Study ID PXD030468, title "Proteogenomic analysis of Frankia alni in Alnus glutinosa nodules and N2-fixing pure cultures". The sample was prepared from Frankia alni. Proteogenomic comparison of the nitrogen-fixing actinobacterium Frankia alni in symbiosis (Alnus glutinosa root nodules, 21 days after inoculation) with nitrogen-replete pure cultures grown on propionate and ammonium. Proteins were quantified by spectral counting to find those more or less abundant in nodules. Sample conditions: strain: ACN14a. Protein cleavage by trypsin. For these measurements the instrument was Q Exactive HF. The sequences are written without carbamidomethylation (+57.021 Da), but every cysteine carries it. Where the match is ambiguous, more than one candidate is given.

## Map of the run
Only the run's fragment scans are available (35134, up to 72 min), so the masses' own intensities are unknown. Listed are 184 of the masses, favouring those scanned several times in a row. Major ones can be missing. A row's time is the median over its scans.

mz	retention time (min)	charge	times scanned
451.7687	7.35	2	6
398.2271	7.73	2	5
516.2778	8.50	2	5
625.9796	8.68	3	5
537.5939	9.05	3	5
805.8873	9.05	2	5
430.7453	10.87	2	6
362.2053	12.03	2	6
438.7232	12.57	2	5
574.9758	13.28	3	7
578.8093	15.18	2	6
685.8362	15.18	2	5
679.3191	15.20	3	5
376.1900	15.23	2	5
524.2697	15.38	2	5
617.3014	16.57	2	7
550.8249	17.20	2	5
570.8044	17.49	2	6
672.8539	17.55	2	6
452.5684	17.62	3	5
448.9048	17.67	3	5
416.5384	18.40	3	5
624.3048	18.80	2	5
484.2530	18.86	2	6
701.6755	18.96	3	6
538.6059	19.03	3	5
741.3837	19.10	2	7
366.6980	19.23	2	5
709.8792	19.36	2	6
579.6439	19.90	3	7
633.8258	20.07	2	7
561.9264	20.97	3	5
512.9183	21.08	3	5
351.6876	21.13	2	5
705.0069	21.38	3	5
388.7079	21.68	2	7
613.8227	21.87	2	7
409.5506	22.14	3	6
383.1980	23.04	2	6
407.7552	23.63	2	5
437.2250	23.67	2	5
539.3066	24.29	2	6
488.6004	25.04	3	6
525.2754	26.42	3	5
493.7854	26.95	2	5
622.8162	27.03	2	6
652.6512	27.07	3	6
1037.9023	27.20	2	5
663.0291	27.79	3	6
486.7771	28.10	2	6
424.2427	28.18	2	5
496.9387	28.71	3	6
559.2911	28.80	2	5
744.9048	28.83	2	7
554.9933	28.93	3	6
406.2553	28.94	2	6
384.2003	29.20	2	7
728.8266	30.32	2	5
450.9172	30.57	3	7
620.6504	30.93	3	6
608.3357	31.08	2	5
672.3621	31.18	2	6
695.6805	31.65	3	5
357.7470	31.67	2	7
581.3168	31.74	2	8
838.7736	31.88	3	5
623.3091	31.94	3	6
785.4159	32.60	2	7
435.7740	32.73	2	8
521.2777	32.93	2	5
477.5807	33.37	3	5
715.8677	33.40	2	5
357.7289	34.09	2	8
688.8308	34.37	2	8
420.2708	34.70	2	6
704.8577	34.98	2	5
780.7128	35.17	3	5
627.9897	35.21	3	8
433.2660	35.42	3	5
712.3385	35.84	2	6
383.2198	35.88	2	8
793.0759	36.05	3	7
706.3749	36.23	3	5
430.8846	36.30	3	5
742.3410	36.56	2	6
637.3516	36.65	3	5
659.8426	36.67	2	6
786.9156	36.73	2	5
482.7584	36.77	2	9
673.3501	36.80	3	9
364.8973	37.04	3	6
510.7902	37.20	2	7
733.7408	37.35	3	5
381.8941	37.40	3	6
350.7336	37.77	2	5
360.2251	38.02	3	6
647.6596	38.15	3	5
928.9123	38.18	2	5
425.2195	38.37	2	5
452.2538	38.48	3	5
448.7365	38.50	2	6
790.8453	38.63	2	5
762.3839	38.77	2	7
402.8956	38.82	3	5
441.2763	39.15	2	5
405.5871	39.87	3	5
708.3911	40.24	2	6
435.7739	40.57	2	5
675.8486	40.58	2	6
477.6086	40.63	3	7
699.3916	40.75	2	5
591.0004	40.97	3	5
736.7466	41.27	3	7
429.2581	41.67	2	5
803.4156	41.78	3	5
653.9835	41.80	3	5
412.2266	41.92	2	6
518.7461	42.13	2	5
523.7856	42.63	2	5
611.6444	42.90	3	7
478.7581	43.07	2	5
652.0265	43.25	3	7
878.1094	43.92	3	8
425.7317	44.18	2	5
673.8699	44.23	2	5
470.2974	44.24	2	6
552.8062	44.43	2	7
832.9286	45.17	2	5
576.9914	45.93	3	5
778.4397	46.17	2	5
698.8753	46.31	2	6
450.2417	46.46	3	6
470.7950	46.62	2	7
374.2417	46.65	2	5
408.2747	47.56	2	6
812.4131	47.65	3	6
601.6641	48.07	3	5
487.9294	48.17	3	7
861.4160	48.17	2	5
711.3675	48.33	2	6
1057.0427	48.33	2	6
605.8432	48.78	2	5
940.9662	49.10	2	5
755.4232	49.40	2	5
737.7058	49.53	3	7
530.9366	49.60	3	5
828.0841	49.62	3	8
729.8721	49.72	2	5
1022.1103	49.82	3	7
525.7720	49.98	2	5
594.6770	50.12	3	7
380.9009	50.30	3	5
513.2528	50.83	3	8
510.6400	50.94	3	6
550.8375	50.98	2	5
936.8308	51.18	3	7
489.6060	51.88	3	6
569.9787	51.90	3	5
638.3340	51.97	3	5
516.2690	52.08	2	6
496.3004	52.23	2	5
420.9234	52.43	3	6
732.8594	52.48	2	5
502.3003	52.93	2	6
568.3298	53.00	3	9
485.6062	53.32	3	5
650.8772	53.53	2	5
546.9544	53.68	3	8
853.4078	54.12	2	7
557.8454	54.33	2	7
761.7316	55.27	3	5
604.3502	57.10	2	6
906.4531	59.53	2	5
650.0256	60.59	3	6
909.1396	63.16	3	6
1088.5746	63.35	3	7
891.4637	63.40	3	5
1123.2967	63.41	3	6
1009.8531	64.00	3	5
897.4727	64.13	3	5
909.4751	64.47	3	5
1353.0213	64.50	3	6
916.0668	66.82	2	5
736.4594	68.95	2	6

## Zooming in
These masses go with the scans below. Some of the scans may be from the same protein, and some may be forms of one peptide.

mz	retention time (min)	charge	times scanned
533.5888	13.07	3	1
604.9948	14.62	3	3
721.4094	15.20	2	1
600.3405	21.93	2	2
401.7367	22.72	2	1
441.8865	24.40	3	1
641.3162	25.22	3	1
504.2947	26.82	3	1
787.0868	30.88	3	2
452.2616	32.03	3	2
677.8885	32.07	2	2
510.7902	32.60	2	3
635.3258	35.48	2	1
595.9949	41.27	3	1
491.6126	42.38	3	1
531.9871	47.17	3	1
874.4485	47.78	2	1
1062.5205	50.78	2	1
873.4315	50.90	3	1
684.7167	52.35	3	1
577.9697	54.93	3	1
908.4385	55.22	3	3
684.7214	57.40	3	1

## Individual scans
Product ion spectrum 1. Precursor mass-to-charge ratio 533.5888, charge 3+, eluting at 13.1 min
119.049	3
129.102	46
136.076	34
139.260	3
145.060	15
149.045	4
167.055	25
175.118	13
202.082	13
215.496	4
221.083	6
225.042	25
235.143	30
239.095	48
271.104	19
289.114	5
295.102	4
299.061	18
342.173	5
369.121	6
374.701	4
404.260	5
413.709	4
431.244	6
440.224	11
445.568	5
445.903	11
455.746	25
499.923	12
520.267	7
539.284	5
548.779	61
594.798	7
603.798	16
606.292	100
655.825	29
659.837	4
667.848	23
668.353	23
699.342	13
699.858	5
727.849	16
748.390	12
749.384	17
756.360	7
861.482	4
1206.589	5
Interpreted peaks:
145.06: b(2)
175.12: y(1)
202.08: b(3)
271.10: b(4)-H2O
289.11: b(4)
455.75: y(9)++
520.27: y(10)++
548.78: y(11)++
606.29: y(12)++
655.83: y(13)++
699.34: y(14)++
727.85: y(15)++
756.36: y(16)++
Top hit: SGGSVDGEGGPAAERPR (99%)
From: Two-component regulator (FRAAL6413, Q0RBZ4)

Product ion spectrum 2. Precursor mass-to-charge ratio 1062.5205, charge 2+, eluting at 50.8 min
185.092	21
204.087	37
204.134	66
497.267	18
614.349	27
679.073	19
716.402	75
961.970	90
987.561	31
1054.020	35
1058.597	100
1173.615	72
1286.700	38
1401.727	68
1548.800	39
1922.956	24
Interpreted peaks: -
Top hit: no peptide assigned

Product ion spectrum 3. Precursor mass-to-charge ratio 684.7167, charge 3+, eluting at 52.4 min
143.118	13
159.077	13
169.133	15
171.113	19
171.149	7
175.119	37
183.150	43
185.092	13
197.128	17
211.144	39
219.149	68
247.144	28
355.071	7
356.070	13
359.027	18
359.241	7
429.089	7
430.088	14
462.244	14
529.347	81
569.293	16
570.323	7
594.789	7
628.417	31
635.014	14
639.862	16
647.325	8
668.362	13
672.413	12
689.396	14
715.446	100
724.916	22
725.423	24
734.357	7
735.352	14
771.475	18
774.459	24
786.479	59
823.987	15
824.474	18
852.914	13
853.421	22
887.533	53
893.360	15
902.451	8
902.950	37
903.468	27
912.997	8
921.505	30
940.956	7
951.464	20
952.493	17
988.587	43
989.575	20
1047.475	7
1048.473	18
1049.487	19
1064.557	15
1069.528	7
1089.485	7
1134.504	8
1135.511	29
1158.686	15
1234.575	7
Interpreted peaks:
143.12: int(GL-CO)
159.08: int(AS)
171.11: int(GL)
175.12: y(1)
183.15: a(2)
211.14: b(2)
359.24: y(3)
529.35: y(5)
569.29: int(PEKDV)
628.42: y(6)
715.45: y(7)
786.48: y(8)
887.53: y(9)
913.00: y(18)-NH3++
921.51: y(18)++
988.59: y(10)
1064.56: b(10)
1158.69: y(12)
Top hit: IPPEKDVDGLTTASVGLLAR (99%)
From: Bifunctional protein FolD 2 (folD2, Q0RI14)

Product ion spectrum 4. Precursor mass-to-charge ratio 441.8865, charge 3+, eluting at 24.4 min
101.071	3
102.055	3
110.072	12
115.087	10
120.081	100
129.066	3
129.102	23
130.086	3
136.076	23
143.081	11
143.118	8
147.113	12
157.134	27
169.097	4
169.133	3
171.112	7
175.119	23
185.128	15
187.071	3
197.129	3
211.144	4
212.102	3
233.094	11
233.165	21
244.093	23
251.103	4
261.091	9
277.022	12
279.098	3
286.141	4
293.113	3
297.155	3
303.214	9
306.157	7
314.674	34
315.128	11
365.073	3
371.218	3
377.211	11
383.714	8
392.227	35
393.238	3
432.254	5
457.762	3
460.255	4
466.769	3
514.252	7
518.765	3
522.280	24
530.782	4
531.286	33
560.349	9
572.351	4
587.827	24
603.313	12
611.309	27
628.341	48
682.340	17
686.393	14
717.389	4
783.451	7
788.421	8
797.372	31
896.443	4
Interpreted peaks:
110.07: immonium H
157.13: a(2)
175.12: y(1)
185.13: b(2)
244.09: int(AGD)
286.14: int(DAV)
306.16: y(5)++
315.13: int(AGDA)
514.25: y(4)
611.31: y(5)
682.34: y(6)
797.37: y(7)
896.44: y(8)
Top hit: LAGDAVDAPHMAR (95%)
From: Squalene--hopene cyclase (shc1, Q0RQT3)

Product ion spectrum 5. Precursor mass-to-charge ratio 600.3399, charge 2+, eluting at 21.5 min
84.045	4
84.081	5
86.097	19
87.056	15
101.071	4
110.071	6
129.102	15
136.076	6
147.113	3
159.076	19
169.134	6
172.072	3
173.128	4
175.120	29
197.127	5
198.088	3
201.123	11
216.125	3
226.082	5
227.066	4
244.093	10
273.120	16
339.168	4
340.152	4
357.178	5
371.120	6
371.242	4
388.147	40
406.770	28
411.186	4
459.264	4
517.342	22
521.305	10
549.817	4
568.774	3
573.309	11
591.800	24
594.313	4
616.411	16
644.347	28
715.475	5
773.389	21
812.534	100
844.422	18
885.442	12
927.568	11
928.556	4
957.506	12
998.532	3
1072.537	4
Interpreted peaks:
84.08: immonium K-NH3
86.10: immonium L/I
87.06: immonium N
159.08: b(2)
169.13: int(PV-CO)
172.07: int(GN)
173.13: int(VT-CO)
175.12: y(1)
197.13: int(PV)
201.12: int(VT)
273.12: b(3)
371.12: b(4)-NH3
388.15: b(4)
406.77: y(7)++
517.34: y(4)
521.31: y(9)++
549.82: y(10)++
616.41: y(5)
715.48: y(6)
812.53: y(7)
927.57: y(8)
Top hit: TGNDPVVTLKR (99%)
From: Small ribosomal subunit protein uS7 (rpsG, Q0RRS5)
Probably co-isolated: QDLAEANANVR, 2+, precursor 600.80. Ions: b(2) 244.09, b(3) 357.18, y(4) 459.26, y(5) 573.31, y(6) 644.35, y(7) 773.39, y(8) 844.42, y(9) 957.51, y(10) 1072.54

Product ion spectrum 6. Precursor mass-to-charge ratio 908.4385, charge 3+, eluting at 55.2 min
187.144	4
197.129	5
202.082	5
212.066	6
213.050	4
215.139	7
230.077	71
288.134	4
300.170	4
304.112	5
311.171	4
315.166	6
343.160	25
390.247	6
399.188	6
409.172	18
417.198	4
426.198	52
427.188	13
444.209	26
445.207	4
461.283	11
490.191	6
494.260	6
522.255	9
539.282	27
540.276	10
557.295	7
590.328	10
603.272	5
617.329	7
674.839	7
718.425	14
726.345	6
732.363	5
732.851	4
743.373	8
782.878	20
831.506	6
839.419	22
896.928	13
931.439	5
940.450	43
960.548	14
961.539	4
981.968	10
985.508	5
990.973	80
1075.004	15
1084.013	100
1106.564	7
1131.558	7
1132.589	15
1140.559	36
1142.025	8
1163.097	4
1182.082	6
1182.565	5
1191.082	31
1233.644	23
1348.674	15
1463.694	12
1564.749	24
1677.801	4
Interpreted peaks:
590.33: b(5)
674.84: y(11)++
732.36: y(12)++
1348.67: y(11)
1463.69: y(12)
Top hit: FDITLLDEPTN(deam)DLDFDGLDRLER (30%)
From: ABC transporter ATP-binding protein (FRAAL4220, Q0RI10), if the peptide is right

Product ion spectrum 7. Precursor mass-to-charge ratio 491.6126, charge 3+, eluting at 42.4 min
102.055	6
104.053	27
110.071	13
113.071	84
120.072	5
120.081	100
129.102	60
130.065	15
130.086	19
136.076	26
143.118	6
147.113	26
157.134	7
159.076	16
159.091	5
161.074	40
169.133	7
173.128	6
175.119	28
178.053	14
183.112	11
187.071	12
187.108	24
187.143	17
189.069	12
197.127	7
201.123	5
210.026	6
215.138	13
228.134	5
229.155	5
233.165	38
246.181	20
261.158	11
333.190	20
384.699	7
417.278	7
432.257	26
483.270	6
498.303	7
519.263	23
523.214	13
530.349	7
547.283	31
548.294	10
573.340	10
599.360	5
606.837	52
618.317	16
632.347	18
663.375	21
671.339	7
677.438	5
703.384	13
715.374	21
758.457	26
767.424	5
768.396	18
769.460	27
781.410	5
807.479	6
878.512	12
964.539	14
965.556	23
Interpreted peaks:
102.06: immonium E
120.08: immonium F
175.12: y(1)
233.17: a(2)
261.16: b(2)
333.19: y(3)
432.26: y(4)
498.30: int(LRVE)
530.35: b(4)
547.28: y(5)
606.84: y(11)++
618.32: y(6)
663.38: y(12)++
715.37: y(7)
758.46: b(6)
Top hit: FLLRVEPADVSAR (99%)
From: Uncharacterized protein (FRAAL0963, Q0RS36)

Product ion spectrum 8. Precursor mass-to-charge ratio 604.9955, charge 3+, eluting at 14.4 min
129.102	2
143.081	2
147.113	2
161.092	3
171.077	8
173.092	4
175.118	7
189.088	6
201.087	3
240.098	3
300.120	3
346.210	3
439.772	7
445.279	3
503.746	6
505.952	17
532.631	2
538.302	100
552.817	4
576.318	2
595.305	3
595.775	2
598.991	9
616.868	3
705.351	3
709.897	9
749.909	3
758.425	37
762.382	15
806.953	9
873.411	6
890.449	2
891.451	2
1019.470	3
Interpreted peaks: -
Top hit: no reliable match

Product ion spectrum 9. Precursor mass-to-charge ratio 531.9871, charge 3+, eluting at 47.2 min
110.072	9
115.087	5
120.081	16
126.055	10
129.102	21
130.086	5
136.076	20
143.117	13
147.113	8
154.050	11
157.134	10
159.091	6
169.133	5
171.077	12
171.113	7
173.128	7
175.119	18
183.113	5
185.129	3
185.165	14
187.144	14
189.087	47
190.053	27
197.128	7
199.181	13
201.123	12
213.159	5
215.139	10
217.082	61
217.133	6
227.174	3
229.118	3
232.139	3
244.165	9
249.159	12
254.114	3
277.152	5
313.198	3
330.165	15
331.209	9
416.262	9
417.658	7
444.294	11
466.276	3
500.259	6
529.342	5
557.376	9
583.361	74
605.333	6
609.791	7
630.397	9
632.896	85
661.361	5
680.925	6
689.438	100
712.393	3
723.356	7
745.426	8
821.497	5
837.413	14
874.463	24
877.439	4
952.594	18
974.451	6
Interpreted peaks:
143.12: int(VA-CO)
169.13: int(PV-CO)
171.11: int(VA)
175.12: y(1)
185.17: int(LV-CO)
189.09: a(2)
197.13: int(PV)
199.18: int(LL-CO)
213.16: int(LV)
217.08: b(2)
227.17: int(LL)
232.14: y(2)
313.20: y(3)-H2O
330.17: b(3)
331.21: y(3)
444.29: y(4)
557.38: y(5)
583.36: y(11)++
632.90: y(12)++
680.93: y(13)-NH3++
689.44: y(13)++
952.59: y(9)
Top hit: SELVGRPVAQLLVGR (99%)
From: Bifunctional protein FolD 2 (folD2, Q0RI14)

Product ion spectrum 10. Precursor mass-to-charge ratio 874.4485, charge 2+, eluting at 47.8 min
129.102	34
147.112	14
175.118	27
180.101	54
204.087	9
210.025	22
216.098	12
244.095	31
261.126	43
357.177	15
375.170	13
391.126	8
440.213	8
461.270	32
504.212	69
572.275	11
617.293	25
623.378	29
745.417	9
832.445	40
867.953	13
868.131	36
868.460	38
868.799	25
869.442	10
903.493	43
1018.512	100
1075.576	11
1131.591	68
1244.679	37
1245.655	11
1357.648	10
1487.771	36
Interpreted peaks:
129.10: y(1)-H2O
147.11: y(1)
216.10: int(GAS)
261.13: b(2)
357.18: int(NEL)
375.17: b(3)
391.13: int(M(ox)NE)
440.21: b(4)-CH4SO
461.27: y(5)
504.21: b(4)
617.29: b(5)
745.42: y(8)
832.45: y(9)
903.49: y(10)
1018.51: y(11)
1131.59: y(12)
1244.68: y(13)
1487.77: y(15)
Top hit: LM(ox)NELIDASNGLGASVK (99%)
From: Small ribosomal subunit protein uS7 (rpsG, Q0RRS5)

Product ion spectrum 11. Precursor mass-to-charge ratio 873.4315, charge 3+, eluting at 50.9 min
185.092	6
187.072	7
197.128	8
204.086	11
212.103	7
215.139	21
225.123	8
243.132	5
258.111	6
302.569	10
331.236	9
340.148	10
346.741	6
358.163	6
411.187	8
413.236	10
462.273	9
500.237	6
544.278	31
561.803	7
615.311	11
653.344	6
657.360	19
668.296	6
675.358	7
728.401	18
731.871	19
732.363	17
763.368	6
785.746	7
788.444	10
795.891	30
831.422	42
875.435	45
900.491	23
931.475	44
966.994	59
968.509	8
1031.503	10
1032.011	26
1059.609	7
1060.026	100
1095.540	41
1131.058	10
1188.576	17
Interpreted peaks:
187.07: int(DA)
215.14: a(2)
225.12: b(2)-H2O
243.13: b(2)
258.11: int(DAA)
340.15: b(3)-H2O
358.16: b(3)
411.19: b(4)-H2O
500.24: b(5)
561.80: y(9)++
668.30: b(7)-H2O
731.87: y(13)++
795.89: y(15)++
831.42: y(16)++
931.48: y(18)++
966.99: y(19)++
1031.50: y(20)++
1060.03: y(21)++
1095.54: y(22)++
1131.06: y(23)++
1188.58: y(24)++
Top hit: ELDAAGEALSAGAPGADDRYSIALER (90%)
From: ABC transporter ATP-binding protein (FRAAL4220, Q0RI10)

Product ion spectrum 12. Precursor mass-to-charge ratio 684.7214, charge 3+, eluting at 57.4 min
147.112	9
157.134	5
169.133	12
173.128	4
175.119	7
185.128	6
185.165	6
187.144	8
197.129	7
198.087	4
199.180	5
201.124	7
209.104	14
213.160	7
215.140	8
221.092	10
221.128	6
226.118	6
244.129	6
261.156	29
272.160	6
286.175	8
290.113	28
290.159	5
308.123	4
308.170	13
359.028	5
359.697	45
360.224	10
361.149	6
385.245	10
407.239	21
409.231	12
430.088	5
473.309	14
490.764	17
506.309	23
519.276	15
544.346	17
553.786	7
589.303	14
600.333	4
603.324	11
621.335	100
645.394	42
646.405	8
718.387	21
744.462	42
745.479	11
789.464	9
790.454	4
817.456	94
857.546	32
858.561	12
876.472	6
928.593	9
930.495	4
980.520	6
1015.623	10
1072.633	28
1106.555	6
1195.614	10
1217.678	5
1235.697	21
Interpreted peaks:
147.11: y(1)
157.13: int(AL-CO)
169.13: int(PV-CO)
173.13: int(VT-CO)
185.13: int(AL)
185.17: int(LV-CO)
197.13: int(PV)
201.12: int(VT)
209.10: b(2)
213.16: int(LV)
221.09: int(YG)
244.13: y(2)-NH3
261.16: y(2)
272.16: int(SAL)
286.18: int(TAL)
290.11: int(YGS-H2O)
290.16: b(3)-H2O
308.12: int(YGS)
308.17: b(3)
359.70: b(7)++
360.22: y(3)
385.25: int(ALVT)
407.24: b(4)
409.23: b(8)++
473.31: y(4)
490.76: b(9)++
506.31: b(5)
519.28: b(10)++
544.35: y(5)
553.79: b(11)-H2O++
589.30: b(12)-H2O++
603.32: b(6)-H2O
621.34: b(6)
645.39: y(6)
718.39: b(7)
744.46: y(7)
789.46: a(8)
817.46: b(8)
857.55: y(8)
928.59: y(9)
980.52: b(9)
1015.62: y(10)
1072.63: y(11)
1106.56: b(11)-H2O
1195.61: b(12)
1217.68: y(12)-H2O
1235.70: y(12)
Top hit: HAVVVDPVYGSALVTALVNK (99%)
From: Small ribosomal subunit protein uS7 (rpsG, Q0RRS5)

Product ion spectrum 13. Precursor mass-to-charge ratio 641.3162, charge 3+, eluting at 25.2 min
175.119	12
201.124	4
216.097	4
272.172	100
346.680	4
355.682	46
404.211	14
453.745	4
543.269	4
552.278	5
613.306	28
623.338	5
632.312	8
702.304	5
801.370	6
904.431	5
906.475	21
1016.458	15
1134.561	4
Interpreted peaks:
175.12: y(1)
201.12: int(TV)
216.10: int(NT)
272.17: y(2)
346.68: b(7)-H2O++
355.68: b(7)++
404.21: b(8)++
453.75: b(9)++
552.28: b(11)-H2O++
613.31: b(6)
702.30: y(6)
801.37: y(7)
906.48: b(9)
1016.46: y(9)
Top hit: QGRAEAPPVNTVEDADPR (90%)
From: Squalene--hopene cyclase (shc1, Q0RQT3)

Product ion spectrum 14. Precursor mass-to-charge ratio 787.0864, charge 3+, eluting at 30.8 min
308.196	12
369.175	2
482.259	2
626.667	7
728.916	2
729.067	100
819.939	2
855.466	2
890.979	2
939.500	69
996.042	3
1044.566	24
Interpreted peaks:
308.20: int(PPL)
369.18: b(4)
482.26: b(5)
729.07: y(24)+++
819.94: y(18)++
855.47: y(19)++
890.98: y(20)++
939.50: y(21)++
996.04: y(22)++
1044.57: y(23)++
Top hit: SSPPLPAATGRPQAAGPASAGVATAR (60%)
From: Squalene--hopene cyclase (shc1, Q0RQT3), if the peptide is right

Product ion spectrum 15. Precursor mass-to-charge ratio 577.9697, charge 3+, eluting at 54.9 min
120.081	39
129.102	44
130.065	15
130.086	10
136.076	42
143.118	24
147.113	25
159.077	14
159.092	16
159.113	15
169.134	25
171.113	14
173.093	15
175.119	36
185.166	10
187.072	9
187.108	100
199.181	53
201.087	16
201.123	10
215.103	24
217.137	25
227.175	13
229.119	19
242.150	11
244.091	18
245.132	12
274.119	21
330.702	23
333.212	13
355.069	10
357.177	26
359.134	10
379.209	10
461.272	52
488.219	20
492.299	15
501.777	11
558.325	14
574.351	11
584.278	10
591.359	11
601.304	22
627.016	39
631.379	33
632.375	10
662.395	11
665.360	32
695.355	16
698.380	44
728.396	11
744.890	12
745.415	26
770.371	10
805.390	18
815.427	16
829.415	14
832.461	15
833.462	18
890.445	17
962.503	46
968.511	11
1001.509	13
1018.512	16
Compared with scan 10, the neutral mass is about 16.00 Da lighter. Recurring here: scan 10's y(1), y(5), y(8), y(9) and y(11). Shifted by that mass: that scan's b(2) to 245.13, b(4) to 488.22, b(5) to 601.30.
Interpreted peaks:
129.10: y(1)-H2O
130.09: y(1)-NH3
147.11: y(1)
217.14: a(2)
242.15: int(LGA)
245.13: b(2)
333.21: y(3)
357.18: int(NEL)
461.27: y(5)
488.22: b(4)
574.35: y(6)
584.28: b(5)-NH3
601.30: b(5)
631.38: y(7)
728.40: y(8)-NH3
745.42: y(8)
815.43: y(9)-NH3
829.42: b(7)
832.46: y(9)
1018.51: y(11)
Top hit: LMNELIDASNGLGASVK (99%)
From: Small ribosomal subunit protein uS7 (rpsG, Q0RRS5)

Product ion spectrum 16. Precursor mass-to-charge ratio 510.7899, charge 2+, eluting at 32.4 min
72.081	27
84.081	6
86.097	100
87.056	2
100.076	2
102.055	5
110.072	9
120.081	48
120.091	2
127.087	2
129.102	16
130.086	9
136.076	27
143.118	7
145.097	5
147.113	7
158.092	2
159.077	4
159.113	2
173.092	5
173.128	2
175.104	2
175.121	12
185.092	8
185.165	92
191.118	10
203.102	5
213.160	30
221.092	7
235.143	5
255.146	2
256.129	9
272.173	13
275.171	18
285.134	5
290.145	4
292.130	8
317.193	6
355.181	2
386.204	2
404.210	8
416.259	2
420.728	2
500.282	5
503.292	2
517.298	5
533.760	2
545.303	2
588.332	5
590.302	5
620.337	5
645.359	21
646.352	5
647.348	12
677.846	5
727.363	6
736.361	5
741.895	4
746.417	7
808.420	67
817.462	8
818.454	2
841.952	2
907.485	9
Interpreted peaks:
72.08: immonium V
84.08: immonium K-NH3
86.10: immonium L/I
102.06: immonium E
129.10: y(1)-H2O
130.09: y(1)-NH3
136.08: immonium Y
147.11: y(1)
185.17: a(2)
213.16: b(2)
221.09: int(YG)
275.17: y(3)
292.13: int(YGA)
386.20: y(4)-H2O
404.21: y(4)
517.30: y(5)
588.33: y(6)
645.36: y(7)
746.42: b(7)
808.42: y(8)
907.49: y(9)
Top hit: IVYGALEGAK (99%)
From: Small ribosomal subunit protein uS7 (rpsG, Q0RRS5)

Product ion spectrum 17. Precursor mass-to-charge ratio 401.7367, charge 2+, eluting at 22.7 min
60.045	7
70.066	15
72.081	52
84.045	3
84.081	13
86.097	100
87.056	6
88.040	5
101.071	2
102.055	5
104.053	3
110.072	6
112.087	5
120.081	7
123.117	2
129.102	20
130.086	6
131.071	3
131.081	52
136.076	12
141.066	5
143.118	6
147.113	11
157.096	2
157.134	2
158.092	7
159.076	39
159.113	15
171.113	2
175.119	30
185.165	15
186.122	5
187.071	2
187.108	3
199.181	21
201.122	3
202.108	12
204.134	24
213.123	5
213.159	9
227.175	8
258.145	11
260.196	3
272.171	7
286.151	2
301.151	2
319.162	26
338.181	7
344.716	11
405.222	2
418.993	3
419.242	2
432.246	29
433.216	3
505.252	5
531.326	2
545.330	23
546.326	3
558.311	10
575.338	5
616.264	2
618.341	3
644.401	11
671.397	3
Interpreted peaks:
60.05: a(1)
72.08: immonium V
84.08: immonium K-NH3
86.10: immonium L/I
88.04: immonium D
129.10: y(1)-H2O
130.09: y(1)-NH3
131.08: a(2)
141.07: b(2)-H2O
143.12: int(AV-CO)
147.11: y(1)
159.08: b(2)
171.11: int(AV)
185.17: int(VI-CO)
186.12: y(2)-H2O
187.11: y(2)-NH3
199.18: int(II-CO)
204.13: y(2)
213.16: int(VI)
227.18: int(II)
258.15: b(3)
301.15: y(3)-H2O
319.16: y(3)
432.25: y(4)
545.33: y(5)
644.40: y(6)
Top hit: SAVIIDGK (99%)
From: Bifunctional protein FolD 2 (folD2, Q0RI14)

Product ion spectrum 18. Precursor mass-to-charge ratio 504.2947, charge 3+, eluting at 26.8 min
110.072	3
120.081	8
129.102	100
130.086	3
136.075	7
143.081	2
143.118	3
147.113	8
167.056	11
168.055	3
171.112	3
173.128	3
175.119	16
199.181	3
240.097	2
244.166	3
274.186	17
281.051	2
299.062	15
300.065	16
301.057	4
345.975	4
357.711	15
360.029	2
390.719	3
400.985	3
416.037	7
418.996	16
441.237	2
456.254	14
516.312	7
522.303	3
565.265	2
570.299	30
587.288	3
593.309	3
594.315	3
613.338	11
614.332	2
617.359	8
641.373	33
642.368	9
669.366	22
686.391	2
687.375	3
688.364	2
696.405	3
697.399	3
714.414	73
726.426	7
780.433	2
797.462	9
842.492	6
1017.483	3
Interpreted peaks:
175.12: y(1)
274.19: y(2)
357.71: y(6)++
390.72: b(7)-NH3++
441.24: int(PTLE)
456.25: b(4)
516.31: y(4)
570.30: b(5)
617.36: y(5)
641.37: a(6)
642.37: y(11)++
669.37: b(6)
696.41: y(6)-H2O
714.41: y(6)
780.43: b(7)-NH3
797.46: b(7)
Top hit: RALDNVKPTLEVR (99%)
From: Small ribosomal subunit protein uS7 (rpsG, Q0RRS5)

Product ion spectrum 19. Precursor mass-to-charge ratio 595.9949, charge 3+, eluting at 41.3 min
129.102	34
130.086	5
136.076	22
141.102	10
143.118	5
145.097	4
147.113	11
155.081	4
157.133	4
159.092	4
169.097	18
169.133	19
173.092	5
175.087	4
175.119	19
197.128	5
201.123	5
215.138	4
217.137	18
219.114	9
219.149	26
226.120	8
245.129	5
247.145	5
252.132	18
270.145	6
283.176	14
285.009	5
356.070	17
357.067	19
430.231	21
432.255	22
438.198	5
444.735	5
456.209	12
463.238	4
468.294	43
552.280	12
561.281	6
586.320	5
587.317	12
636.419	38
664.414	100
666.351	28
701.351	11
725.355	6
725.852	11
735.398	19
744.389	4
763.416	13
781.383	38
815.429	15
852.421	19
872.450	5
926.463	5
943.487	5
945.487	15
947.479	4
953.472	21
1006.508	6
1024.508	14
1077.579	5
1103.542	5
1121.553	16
Interpreted peaks:
136.08: immonium Y
141.10: int(PA-CO)
145.10: int(AT-CO)
155.08: int(AT-H2O)
169.10: int(PA)
169.13: int(PV-CO)
173.09: int(AT)
175.12: y(1)
197.13: int(PV)
201.12: int(IS)
215.14: int(TI)
245.13: y(2)-NH3
252.13: int(PAT-H2O)
270.15: int(PAT)
283.18: b(5)++
432.26: y(4)
456.21: int(PATAD)
468.29: b(4)
552.28: y(11)-H2O++
561.28: y(11)++
587.32: b(12)-NH3++
636.42: a(6)
664.41: b(6)
666.35: y(6)
781.38: y(7)
852.42: y(8)
953.47: y(9)
1006.51: y(10)-H2O
1024.51: y(10)
1103.54: y(11)-H2O
1121.55: y(11)
Top hit: RPTIPVPATADAYGISR with an M+1 precursor (99%)
From: Squalene--hopene cyclase (shc1, Q0RQT3)

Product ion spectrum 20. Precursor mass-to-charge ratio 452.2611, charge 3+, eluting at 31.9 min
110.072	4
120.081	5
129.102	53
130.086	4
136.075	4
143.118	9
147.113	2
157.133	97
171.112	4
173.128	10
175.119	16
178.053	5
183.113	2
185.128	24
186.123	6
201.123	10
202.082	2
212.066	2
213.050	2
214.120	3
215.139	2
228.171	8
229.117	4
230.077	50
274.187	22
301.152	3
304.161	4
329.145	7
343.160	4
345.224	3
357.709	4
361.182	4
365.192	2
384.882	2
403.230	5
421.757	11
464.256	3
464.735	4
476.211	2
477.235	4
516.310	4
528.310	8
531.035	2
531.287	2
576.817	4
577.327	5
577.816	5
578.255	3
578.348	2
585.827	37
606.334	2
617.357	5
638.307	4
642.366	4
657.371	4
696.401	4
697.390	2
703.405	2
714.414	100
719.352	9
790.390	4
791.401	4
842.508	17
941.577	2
Relative to scan 18, the neutral mass is about 156.10 Da lighter. The peaks in common include that scan's y(1), y(2), y(4), y(5), y(6), y(6)++ and y(11)++.
Interpreted peaks:
157.13: a(2)
175.12: y(1)
185.13: b(2)
186.12: int(NV-CO)
201.12: int(LD-CO)
202.08: int(DN-CO)
214.12: int(NV)
215.14: int(TL)
228.17: int(VK)
229.12: int(LD)
230.08: int(DN)
274.19: y(2)
329.15: int(DNV)
343.16: int(LDN)
357.71: y(6)++
403.23: y(3)
421.76: y(7)++
516.31: y(4)
528.31: y(9)++
576.82: y(10)-H2O++
585.83: y(10)++
617.36: y(5)
642.37: y(11)++
696.40: y(6)-H2O
697.39: y(6)-NH3
714.41: y(6)
842.51: y(7)
941.58: y(8)
Top hit: ALDNVKPTLEVR (99%)
From: Small ribosomal subunit protein uS7 (rpsG, Q0RRS5)

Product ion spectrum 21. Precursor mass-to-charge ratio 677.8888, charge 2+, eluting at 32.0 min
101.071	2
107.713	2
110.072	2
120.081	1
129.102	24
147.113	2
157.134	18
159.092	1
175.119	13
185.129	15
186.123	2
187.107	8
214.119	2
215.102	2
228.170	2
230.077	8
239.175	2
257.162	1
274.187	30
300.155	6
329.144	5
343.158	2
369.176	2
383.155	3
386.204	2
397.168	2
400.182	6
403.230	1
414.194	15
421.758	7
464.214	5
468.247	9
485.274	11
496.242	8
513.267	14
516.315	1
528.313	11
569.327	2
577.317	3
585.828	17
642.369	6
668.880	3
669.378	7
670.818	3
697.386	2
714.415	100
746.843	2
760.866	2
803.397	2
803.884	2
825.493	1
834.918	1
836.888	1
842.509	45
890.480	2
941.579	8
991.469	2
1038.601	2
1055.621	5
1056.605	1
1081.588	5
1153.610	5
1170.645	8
The same neutral mass as scan 20, at another charge and at about the same time. The peaks in common include that scan's y(4), y(6), y(7), y(7)++, y(8), y(9)++, y(10)++ and y(11)++.
Interpreted peaks:
157.13: a(2)
175.12: y(1)
185.13: b(2)
186.12: int(NV-CO)
214.12: int(NV)
228.17: int(VK)
230.08: int(DN)
257.16: y(2)-NH3
274.19: y(2)
300.16: b(3)
329.14: int(DNV)
343.16: int(LDN)
386.20: y(3)-NH3
397.17: b(4)-NH3
403.23: y(3)
414.19: b(4)
421.76: y(7)++
485.27: a(5)
496.24: b(5)-NH3
513.27: b(5)
516.32: y(4)
528.31: y(9)++
577.32: y(10)-NH3++
585.83: y(10)++
642.37: y(11)++
668.88: parent-H2O++
669.38: parent-NH3++
697.39: y(6)-NH3
714.42: y(6)
842.51: y(7)
941.58: y(8)
1038.60: y(9)-NH3
1055.62: y(9)
1081.59: b(10)
1170.65: y(10)
Top hit: ALDNVKPTLEVR (99%)
From: Small ribosomal subunit protein uS7 (rpsG, Q0RRS5)

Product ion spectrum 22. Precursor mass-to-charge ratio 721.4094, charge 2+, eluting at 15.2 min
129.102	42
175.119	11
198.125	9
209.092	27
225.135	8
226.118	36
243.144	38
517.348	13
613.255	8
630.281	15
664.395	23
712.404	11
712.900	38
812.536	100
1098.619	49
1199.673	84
Compared with scan 5, the neutral mass is about 242.14 Da heavier. The peaks in common include that scan's y(1), y(4) and y(7). Moved by the same mass: scan 5's b(4) to 630.28 (b(6) here).
Interpreted peaks:
175.12: y(1)
225.14: b(2)-H2O
226.12: b(2)-NH3
243.14: b(2)
517.35: y(4)
613.26: b(6)-NH3
630.28: b(6)
664.40: y(12)++
712.40: parent-H2O++
712.90: parent-NH3++
812.54: y(7)
1098.62: y(10)
1199.67: y(11)
Top hit: NKTGNDPVVTLKR (99%)
From: Small ribosomal subunit protein uS7 (rpsG, Q0RRS5)

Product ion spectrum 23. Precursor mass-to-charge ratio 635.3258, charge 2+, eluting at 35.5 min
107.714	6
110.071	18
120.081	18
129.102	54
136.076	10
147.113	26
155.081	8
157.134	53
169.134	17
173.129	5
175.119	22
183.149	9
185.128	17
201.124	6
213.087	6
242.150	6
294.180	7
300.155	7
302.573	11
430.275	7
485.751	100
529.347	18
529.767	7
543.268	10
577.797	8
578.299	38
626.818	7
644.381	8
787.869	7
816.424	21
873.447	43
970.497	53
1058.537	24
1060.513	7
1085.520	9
Interpreted peaks:
155.08: int(PG)
157.13: a(2)
175.12: y(1)
185.13: b(2)
213.09: int(DP)
300.16: b(3)
430.28: y(4)
485.75: y(10)++
529.35: y(5)
543.27: y(11)++
626.82: parent-NH3++
644.38: y(6)
816.42: y(8)
873.45: y(9)
970.50: y(10)
1085.52: y(11)
Top hit: AIDPGGDDVALAR (99%)
From: Transaminase (FRAAL6066, Q0RCY4)

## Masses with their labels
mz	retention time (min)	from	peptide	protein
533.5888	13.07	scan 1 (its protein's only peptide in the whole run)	SGGSVDGEGGPAAERPR	Two-component regulator (Q0RBZ4) (rests on one peptide)
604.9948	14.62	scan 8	unknown	-
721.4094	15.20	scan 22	NKTGNDPVVTLKR	rpsG
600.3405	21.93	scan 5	TGNDPVVTLKR	rpsG
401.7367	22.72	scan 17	SAVIIDGK	folD2
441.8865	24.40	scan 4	LAGDAVDAPHMAR	shc1
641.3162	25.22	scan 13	QGRAEAPPVNTVEDADPR	shc1
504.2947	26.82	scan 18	RALDNVKPTLEVR	rpsG
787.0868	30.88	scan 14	SSPPLPAATGRPQAAGPASAGVATAR (uncertain)	shc1, if the peptide is right
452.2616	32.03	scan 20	ALDNVKPTLEVR	rpsG
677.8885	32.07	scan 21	ALDNVKPTLEVR	rpsG
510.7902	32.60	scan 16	IVYGALEGAK	rpsG
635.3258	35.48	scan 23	AIDPGGDDVALAR	Transaminase (Q0RCY4)
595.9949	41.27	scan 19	RPTIPVPATADAYGISR with an M+1 precursor	shc1
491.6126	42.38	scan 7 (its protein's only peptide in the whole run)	FLLRVEPADVSAR	Uncharacterized protein (Q0RS36) (rests on one peptide)
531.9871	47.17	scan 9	SELVGRPVAQLLVGR	folD2
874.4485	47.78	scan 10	LM(ox)NELIDASNGLGASVK	rpsG
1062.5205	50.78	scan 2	unknown	-
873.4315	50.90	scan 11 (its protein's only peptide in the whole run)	ELDAAGEALSAGAPGADDRYSIALER	ABC transporter ATP-binding protein (Q0RI10) (rests on one peptide)
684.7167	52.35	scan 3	IPPEKDVDGLTTASVGLLAR	folD2
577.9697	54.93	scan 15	LMNELIDASNGLGASVK	rpsG
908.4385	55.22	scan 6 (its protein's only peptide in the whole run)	FDITLLDEPTN(deam)DLDFDGLDRLER (only a guess)	ABC transporter ATP-binding protein (Q0RI10), if the peptide is right (rests on one peptide)
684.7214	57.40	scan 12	HAVVVDPVYGSALVTALVNK	rpsG

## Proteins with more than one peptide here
- Scans 3, 9 and 17: 3 peptides of Bifunctional protein FolD 2 (folD2, Q0RI14). These scans cover residues 2-9, 114-133 and 168-182 of its 288 residues.
- Scans 4, 13 and 19: 3 peptides of Squalene--hopene cyclase (shc1, Q0RQT3). These scans cover residues 20-36, 145-157 and 447-464 of its 704 residues. Scan 14 may belong here too.
- Scans 5, 10, 12, 15, 16, 18, 20, 21 and 22: 7 peptides of Small ribosomal subunit protein uS7 (rpsG, Q0RRS5). These scans cover residues 10-29, 42-76 and 120-136 of its 156 residues.